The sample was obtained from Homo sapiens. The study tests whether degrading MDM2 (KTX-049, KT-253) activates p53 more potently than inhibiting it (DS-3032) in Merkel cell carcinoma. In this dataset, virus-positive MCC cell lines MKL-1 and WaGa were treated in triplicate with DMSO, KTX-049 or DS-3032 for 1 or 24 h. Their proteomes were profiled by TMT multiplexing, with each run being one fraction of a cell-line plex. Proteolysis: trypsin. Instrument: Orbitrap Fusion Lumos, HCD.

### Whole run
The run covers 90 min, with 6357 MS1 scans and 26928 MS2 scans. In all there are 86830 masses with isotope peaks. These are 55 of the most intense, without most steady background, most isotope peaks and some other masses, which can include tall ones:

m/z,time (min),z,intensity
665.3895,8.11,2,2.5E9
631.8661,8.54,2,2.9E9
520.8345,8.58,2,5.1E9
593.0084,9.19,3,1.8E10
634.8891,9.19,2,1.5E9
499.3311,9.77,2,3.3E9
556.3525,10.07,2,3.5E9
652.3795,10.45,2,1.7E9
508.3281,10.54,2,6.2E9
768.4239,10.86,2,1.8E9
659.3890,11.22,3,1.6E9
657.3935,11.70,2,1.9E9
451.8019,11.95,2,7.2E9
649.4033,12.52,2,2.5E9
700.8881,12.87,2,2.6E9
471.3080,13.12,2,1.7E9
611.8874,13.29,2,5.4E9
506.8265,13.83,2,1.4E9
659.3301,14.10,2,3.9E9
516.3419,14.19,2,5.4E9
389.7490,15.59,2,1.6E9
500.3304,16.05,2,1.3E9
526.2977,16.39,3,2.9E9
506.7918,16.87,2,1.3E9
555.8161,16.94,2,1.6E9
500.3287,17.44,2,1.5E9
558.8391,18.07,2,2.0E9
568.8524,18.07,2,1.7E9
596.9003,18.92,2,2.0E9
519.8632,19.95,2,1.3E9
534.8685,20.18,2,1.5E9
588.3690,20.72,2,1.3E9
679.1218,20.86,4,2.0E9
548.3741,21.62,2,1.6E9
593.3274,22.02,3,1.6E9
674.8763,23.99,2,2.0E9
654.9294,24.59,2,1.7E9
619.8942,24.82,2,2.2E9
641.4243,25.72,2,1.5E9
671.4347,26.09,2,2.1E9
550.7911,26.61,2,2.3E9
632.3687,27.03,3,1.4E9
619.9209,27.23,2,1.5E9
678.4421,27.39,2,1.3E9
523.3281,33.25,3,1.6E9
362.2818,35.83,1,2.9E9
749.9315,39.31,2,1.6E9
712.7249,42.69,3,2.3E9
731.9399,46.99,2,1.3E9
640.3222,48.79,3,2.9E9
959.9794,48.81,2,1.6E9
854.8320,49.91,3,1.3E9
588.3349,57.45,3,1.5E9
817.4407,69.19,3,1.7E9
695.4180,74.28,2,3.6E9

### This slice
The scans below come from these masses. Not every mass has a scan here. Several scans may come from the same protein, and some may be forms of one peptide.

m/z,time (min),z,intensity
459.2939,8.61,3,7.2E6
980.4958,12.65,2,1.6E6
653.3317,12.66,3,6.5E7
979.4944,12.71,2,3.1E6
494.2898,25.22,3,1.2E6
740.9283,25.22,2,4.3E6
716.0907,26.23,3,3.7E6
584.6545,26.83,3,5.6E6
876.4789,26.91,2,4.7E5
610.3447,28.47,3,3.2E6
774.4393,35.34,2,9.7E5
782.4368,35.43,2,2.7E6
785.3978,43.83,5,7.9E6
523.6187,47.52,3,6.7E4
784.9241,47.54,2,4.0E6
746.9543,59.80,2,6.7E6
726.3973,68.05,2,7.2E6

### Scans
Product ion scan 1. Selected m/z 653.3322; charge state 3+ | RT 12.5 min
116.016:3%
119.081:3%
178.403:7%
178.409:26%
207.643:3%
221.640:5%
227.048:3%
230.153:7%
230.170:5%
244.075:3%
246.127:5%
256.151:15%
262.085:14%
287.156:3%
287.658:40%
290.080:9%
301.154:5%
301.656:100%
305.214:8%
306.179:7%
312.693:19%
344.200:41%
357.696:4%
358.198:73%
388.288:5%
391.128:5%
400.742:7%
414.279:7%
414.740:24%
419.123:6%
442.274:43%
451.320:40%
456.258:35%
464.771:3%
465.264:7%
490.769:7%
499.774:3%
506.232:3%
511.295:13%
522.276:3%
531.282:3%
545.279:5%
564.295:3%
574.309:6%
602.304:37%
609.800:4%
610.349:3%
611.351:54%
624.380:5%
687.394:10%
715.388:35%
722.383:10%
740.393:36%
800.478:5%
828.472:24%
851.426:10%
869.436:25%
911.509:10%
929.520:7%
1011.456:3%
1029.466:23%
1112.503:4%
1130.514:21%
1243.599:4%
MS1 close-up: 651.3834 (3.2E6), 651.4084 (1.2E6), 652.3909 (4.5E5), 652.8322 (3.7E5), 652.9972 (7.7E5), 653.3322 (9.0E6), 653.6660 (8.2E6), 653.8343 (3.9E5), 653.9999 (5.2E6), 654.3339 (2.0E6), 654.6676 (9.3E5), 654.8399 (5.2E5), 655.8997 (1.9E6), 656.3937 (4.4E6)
Suggested sequence: (tmtpro)-HC(cam)LLTC(cam)EEC(cam)K(tmtpro)
P(correct): 0.99
From: OCIA domain-containing protein 2 (OCIAD2, Q56VL3)
Labelled peaks: b1^2+ (221.640) | internal TC(cam)-H2O (244.075) | internal TC(cam) (262.085) | internal C(cam)E (290.080) | b2^2+ (301.656) | tag ion (305.214) | y2^2+ (306.179) | b3^2+ (358.198) | internal TC(cam)E (391.128) | a1 (414.279) | b4^2+ (414.740) | internal C(cam)EE (419.123) | b1 (442.274) | y1 (451.320) | b5-H2O^2+ (456.258) | b5^2+ (465.264) | y5-H2O^2+ (506.232) | b6^2+ (545.279) | a2 (574.309) | b2 (602.304) | b7^2+ (609.800) | y2 (611.351) | a3 (687.394) | b3 (715.388) | y3-H2O (722.383) | y3 (740.393) | a4 (800.478) | b4 (828.472) | y4-H2O (851.426) | y4 (869.436) | b5-H2O (911.509) | b5 (929.520) | y5-H2O (1011.456) | y5 (1029.466) | y6-H2O (1112.503) | y6 (1130.514) | y7 (1243.599)

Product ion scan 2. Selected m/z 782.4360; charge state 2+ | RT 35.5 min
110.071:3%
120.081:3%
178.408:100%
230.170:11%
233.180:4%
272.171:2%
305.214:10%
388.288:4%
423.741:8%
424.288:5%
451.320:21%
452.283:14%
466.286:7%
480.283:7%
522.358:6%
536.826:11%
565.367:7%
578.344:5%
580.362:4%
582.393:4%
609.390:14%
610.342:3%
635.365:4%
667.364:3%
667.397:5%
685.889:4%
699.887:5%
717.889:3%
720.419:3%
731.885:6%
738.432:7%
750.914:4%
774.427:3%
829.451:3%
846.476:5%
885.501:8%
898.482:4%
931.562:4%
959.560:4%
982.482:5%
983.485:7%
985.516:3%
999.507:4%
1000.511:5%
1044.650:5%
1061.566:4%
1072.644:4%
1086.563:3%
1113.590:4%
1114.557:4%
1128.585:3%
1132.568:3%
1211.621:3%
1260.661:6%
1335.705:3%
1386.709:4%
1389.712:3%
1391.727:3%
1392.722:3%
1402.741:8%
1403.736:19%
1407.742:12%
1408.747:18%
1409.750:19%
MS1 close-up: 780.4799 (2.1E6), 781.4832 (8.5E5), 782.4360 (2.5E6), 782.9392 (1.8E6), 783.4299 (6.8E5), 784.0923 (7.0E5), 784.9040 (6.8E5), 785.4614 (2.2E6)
Suggested sequence: (tmtpro)-FIQM(ox)GSEK(tmtpro)
P(correct): 0.90
From: Pantothenate kinase 1 (PANK1, Q8TE04)
Labelled peaks: immonium F (120.081) | tag ion (305.214) | a1 (424.288) | y1 (451.320) | b1 (452.283) | b2 (565.367) | y2 (580.362) | y3 (667.397) | y6-NH3 (982.482) | y6 (999.507)
Likely also present: (tmtpro)-RGEAQLLM(ox)NEFESAK(tmtpro) (3+, m/z 783.09): y2 (522.358) | y3 (609.390) | y4 (738.432) | b5 (846.476) | y5 (885.501) | b6 (959.560) | b7 (1072.644) | y7 (1128.585)

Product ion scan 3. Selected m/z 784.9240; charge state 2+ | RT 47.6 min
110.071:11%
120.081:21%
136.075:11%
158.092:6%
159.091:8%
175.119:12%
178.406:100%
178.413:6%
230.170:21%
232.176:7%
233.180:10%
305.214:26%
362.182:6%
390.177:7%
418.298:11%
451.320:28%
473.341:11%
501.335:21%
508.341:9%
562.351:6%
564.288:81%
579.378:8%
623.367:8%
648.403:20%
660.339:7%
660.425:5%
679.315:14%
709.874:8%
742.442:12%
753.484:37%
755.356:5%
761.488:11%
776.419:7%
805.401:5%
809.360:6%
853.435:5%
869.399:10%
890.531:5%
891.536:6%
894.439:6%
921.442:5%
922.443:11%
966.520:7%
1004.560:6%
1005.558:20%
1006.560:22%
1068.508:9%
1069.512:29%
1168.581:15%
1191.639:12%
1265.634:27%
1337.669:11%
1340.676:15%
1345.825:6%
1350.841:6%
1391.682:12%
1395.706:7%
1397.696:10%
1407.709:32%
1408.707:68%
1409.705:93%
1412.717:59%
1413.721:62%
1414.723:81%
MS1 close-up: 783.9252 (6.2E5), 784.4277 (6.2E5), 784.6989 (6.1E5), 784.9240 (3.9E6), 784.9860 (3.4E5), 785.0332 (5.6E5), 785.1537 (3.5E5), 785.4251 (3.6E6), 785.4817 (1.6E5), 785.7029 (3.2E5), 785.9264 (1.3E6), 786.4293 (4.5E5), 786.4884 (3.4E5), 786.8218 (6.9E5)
Suggested sequence: (tmtpro)-PVFIEDANFGR
P(correct): 0.99
From: Voltage-dependent calcium channel subunit alpha-2/delta-1 (CACNA2D1, P54289)
Labelled peaks: immonium F (120.081) | y1-NH3 (158.092) | y1 (175.119) | tag ion (305.214) | y3-NH3 (362.182) | internal ANFG (390.177) | a2 (473.341) | b2 (501.335) | y5 (564.288) | b3 (648.403) | y6 (679.315) | b4 (761.488) | b5 (890.531) | b5 13C (891.536) | y8 (921.442) | b6 (1005.558) | b6 13C (1006.560) | y9 (1068.508)

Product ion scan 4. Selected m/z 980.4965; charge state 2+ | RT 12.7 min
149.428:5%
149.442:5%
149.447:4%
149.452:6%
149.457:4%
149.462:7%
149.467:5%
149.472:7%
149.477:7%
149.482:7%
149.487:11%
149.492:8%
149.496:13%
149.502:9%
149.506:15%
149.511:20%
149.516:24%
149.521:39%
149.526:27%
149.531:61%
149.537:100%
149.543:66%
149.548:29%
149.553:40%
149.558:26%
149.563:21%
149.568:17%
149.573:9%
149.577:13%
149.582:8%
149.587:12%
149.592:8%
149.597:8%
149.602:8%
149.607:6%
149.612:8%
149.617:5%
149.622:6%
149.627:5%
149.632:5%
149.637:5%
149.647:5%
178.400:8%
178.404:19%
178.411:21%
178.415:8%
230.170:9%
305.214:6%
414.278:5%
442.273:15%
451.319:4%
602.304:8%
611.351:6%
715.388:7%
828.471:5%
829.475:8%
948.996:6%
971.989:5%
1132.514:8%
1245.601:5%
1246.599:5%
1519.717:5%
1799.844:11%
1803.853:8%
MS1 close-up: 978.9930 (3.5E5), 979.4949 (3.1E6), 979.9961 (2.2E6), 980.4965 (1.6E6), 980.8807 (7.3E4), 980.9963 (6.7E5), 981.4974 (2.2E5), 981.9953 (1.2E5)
Suggested sequence: (tmtpro)-HC(cam)LLTC(cam)EEC(cam)K(tmtpro) selected as M+2
P(correct): 0.80
Not ruled out: anything else - 0.20
From: OCIA domain-containing protein 2 (OCIAD2, Q56VL3), if the peptide is right
Labelled peaks: tag ion (305.214) | a1 (414.278) | b1 (442.273) | y1 (451.319) | b2 (602.304) | y2 (611.351) | b3 (715.388) | b4 (828.471) | b4 13C (829.475)

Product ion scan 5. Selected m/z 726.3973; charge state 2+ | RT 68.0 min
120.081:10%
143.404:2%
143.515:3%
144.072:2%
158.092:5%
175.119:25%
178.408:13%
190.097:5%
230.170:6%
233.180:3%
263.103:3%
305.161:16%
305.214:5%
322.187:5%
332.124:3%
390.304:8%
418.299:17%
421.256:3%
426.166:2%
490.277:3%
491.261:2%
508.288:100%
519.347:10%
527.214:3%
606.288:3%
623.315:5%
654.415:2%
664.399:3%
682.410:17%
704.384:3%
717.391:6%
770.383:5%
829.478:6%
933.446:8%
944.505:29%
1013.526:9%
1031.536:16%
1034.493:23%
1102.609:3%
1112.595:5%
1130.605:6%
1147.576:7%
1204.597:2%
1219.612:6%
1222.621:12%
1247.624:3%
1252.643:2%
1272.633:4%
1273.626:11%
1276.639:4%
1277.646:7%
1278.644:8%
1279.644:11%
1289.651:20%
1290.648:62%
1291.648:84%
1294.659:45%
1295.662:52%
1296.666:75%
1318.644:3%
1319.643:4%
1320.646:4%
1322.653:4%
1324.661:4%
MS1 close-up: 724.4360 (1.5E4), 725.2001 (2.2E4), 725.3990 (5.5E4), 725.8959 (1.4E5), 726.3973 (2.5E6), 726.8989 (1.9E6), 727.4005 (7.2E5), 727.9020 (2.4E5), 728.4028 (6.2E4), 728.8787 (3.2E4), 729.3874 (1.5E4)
Suggested sequence: no reliable match

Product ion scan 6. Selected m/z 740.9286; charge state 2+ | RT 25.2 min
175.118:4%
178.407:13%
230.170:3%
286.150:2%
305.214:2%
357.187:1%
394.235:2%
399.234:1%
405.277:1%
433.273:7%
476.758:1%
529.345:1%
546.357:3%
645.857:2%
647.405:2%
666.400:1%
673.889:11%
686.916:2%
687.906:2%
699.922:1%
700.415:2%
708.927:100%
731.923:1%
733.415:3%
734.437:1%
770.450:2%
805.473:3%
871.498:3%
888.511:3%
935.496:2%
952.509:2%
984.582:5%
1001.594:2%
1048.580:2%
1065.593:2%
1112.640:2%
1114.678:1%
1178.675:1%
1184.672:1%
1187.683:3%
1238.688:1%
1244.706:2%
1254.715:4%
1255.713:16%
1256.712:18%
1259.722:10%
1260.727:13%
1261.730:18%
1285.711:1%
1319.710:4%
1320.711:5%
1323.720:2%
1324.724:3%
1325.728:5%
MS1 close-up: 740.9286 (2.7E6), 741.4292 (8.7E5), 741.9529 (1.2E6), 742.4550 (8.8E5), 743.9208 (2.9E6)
Suggested sequence: (tmtpro)-QLTSAM(ox)LLQR
P(correct): 0.90
From: E3 SUMO-protein ligase PIAS2 (PIAS2, O75928)
Labelled peaks: y1 (175.118) | y2-NH3 (286.150) | tag ion (305.214) | y3-NH3 (399.234) | a1 (405.277) | b1 (433.273) | y4 (529.345) | b2 (546.357) | b3 (647.405) | precursor-CH4SO^2+ (708.927) | precursor-H2O^2+ (731.923) | b4 (734.437) | y7-CH4SO (770.450) | b5 (805.473) | y8-CH4SO (871.498) | b6-CH4SO (888.511) | y8 (935.496) | b6 (952.509) | y9-CH4SO (984.582) | b7-CH4SO (1001.594) | y9 (1048.580) | b7 (1065.593) | b8-CH4SO (1114.678) | b8 (1178.675)

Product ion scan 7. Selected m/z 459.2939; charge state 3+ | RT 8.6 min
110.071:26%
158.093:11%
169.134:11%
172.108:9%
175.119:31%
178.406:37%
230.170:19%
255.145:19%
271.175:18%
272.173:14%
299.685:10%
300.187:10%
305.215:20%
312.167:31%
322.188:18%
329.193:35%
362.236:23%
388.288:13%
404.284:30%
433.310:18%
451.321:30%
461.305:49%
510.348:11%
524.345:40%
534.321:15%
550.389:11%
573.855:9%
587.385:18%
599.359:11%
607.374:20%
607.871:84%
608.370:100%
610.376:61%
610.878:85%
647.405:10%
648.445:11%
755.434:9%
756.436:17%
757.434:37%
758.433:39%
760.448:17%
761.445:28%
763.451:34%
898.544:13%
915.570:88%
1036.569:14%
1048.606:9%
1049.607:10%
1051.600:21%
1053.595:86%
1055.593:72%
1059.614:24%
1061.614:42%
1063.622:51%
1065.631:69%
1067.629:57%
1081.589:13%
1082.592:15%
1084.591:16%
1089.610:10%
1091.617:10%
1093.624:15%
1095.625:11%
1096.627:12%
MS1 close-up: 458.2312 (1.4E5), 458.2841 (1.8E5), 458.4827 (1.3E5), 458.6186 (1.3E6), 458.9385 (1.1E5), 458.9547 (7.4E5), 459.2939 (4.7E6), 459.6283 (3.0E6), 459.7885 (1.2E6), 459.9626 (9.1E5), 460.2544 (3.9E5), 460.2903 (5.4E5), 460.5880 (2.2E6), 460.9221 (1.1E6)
Suggested sequence: (tmtpro)-GVPGK(tmtpro)PGR
P(correct): 0.90
From: Collagen alpha-1(XXII) chain (COL22A1, Q8NFW1) (or a close relative)
Labelled peaks: y1-NH3 (158.093) | y1 (175.119) | tag ion (305.215) | y3-NH3 (312.167) | y3 (329.193) | b1 (362.236) | a2 (433.310) | b2 (461.305) | b5^2+ (524.345) | y6-NH3 (898.544) | y6 (915.570)

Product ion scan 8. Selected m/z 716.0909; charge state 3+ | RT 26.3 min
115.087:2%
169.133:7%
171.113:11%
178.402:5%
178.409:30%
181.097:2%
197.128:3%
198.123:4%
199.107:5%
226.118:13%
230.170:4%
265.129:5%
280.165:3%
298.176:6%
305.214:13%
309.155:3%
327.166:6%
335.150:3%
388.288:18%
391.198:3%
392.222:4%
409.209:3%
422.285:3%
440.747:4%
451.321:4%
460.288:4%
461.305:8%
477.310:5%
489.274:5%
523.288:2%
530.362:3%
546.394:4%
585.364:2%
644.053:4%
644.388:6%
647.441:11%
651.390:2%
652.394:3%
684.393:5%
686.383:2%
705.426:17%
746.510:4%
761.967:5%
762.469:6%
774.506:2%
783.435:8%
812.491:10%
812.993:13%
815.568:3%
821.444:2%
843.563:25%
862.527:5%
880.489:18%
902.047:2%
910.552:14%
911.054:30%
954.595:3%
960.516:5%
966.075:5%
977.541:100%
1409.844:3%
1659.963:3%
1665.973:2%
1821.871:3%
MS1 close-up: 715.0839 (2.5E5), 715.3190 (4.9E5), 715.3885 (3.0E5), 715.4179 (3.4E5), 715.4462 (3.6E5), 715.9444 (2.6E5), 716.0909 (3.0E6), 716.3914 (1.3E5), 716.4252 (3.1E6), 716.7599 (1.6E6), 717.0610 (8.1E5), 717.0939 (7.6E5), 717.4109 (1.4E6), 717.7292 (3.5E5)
Suggested sequence: TPQPVTIK(tmtpro)PPPPEVVSR
P(correct): 0.99
From: Protein CASC3 (CASC3, O15234)
Labelled peaks: internal PV-CO (169.133) | a2 (171.113) | b2-H2O (181.097) | internal PV (197.128) | internal PQ-CO (198.123) | b2 (199.107) | internal PQ (226.118) | internal PVT-H2O (280.165) | internal PVT (298.176) | tag ion (305.214) | b3-H2O (309.155) | b3 (327.166) | y7^2+ (392.222) | y8^2+ (440.747) | y4 (460.288) | y9^2+ (489.274) | b5 (523.288) | internal K(tmtpro)P (530.362) | internal IK(tmtpro) (546.394) | b8^2+ (585.364) | internal TIK(tmtpro) (647.441) | y6 (686.383) | y10^2+ (705.426) | internal VTIK(tmtpro) (746.510) | y11^2+ (761.967) | y11^2+ 13C (762.469) | y7 (783.435) | y12^2+ (812.491) | y12^2+ 13C (812.993) | internal PVTIK(tmtpro) (843.563) | y8 (880.489) | y14-NH3^2+ (902.047) | y14^2+ (910.552) | y14^2+ 13C (911.054) | y9-NH3 (960.516) | y15-NH3^2+ (966.075) | y9 (977.541) | y10 (1409.844)

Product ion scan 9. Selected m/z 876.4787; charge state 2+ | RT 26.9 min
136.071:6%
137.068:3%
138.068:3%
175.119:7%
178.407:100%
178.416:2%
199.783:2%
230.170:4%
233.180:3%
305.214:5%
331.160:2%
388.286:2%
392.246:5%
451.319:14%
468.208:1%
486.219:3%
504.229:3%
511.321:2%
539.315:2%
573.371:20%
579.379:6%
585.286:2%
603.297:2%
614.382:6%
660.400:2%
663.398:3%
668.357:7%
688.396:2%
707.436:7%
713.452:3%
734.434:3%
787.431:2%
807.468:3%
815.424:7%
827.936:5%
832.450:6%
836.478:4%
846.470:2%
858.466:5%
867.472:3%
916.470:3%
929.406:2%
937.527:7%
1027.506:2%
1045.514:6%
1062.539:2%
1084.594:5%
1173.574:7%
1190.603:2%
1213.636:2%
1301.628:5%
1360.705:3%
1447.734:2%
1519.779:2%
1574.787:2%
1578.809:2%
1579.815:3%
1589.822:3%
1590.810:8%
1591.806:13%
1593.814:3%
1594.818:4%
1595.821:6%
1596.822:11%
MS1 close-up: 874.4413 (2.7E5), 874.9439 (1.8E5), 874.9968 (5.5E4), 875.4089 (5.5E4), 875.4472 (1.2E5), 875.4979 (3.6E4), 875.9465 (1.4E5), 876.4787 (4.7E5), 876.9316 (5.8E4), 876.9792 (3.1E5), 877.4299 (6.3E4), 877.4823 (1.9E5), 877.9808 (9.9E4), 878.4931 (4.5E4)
Suggested sequence: (tmtpro)-SFEFTEQQK(tmtpro)
P(correct): 0.99
From: Medium-chain specific acyl-CoA dehydrogenase, mitochondrial (ACADM, P11310)
Labelled peaks: tag ion (305.214) | b1 (392.246) | y1 (451.319) | a2 (511.321) | b2 (539.315) | y2 (579.379) | b3 (668.357) | y3 (707.436) | a4 (787.431) | b4 (815.424) | y4 (836.478) | precursor-H2O^2+ (867.472) | b5 (916.470) | y5 (937.527) | b6-H2O (1027.506) | b6 (1045.514) | y6 (1084.594) | b7 (1173.574) | y7 (1213.636) | b8 (1301.628) | y8 (1360.705)

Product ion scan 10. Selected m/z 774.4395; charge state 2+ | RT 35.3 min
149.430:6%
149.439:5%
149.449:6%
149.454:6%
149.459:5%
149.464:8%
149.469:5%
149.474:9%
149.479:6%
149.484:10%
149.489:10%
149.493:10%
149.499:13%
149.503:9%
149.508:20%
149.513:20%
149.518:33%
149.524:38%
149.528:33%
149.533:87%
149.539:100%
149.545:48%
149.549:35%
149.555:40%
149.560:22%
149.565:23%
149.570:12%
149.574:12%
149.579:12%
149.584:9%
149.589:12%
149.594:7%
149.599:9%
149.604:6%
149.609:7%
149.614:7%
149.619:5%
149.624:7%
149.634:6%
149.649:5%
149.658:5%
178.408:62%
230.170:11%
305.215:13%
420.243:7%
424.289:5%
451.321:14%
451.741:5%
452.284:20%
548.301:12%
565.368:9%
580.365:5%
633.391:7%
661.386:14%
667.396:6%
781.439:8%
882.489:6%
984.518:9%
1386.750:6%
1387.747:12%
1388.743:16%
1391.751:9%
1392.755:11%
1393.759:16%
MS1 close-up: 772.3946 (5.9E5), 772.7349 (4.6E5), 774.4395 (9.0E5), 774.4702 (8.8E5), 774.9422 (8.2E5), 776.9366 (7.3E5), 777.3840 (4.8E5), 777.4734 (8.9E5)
Against scan 2, the neutral mass is about 15.99 Da lighter. The peaks in common include scan 2's b1, b2, y1, y2 and y3.
Suggested sequence: (tmtpro)-FIQMGSEK(tmtpro)
P(correct): 0.90
From: Pantothenate kinase 1 (PANK1, Q8TE04)
Labelled peaks: tag ion (305.215) | a1 (424.289) | y1 (451.321) | b1 (452.284) | b2 (565.368) | y2 (580.365) | y3 (667.396)

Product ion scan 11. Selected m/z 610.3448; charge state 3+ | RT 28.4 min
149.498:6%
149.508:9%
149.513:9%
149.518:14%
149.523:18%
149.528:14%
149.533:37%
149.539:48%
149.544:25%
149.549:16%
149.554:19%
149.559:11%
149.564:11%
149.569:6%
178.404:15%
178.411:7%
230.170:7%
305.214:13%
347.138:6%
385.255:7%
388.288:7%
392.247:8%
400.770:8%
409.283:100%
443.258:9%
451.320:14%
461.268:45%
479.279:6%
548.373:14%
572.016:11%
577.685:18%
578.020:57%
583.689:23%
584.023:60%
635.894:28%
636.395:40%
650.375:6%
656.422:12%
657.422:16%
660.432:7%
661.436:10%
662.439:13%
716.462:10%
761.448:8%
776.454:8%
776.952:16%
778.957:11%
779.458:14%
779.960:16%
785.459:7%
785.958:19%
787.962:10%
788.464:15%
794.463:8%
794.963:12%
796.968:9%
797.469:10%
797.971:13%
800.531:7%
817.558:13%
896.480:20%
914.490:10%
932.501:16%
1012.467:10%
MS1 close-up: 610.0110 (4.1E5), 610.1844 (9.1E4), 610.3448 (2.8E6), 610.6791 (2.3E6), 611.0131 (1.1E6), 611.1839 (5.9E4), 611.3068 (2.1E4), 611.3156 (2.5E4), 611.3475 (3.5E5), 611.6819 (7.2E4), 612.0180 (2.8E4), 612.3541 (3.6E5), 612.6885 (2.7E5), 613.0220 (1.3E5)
Suggested sequence: no peptide assigned

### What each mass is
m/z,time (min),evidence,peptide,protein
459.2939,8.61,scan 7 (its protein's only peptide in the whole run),(tmtpro)-GVPGK(tmtpro)PGR,COL22A1 (or a close relative) (rests on one peptide)
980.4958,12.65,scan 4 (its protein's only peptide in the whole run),(tmtpro)-HC(cam)LLTC(cam)EEC(cam)K(tmtpro) selected as M+2 (uncertain),"OCIAD2, if the peptide is right (rests on one peptide)"
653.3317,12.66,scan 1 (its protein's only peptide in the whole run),(tmtpro)-HC(cam)LLTC(cam)EEC(cam)K(tmtpro),OCIAD2 (rests on one peptide)
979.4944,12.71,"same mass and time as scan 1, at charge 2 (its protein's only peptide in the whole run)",(tmtpro)-HC(cam)LLTC(cam)EEC(cam)K(tmtpro),OCIAD2 (rests on one peptide)
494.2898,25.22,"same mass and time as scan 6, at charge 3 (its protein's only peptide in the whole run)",(tmtpro)-QLTSAM(ox)LLQR,PIAS2 (rests on one peptide)
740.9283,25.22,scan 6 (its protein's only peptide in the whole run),(tmtpro)-QLTSAM(ox)LLQR,PIAS2 (rests on one peptide)
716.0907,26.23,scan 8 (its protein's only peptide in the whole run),TPQPVTIK(tmtpro)PPPPEVVSR,CASC3 (rests on one peptide)
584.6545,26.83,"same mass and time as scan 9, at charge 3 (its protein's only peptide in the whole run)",(tmtpro)-SFEFTEQQK(tmtpro),ACADM (rests on one peptide)
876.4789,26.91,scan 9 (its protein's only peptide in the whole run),(tmtpro)-SFEFTEQQK(tmtpro),ACADM (rests on one peptide)
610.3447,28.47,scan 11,unknown,-
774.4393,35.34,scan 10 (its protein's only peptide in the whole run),(tmtpro)-FIQMGSEK(tmtpro),PANK1 (rests on one peptide)
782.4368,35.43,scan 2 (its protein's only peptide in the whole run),(tmtpro)-FIQM(ox)GSEK(tmtpro),PANK1 (rests on one peptide)
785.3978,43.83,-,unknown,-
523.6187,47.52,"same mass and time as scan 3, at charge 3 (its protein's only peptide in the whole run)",(tmtpro)-PVFIEDANFGR,CACNA2D1 (rests on one peptide)
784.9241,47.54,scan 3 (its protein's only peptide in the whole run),(tmtpro)-PVFIEDANFGR,CACNA2D1 (rests on one peptide)
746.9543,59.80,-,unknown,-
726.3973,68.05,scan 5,unknown,-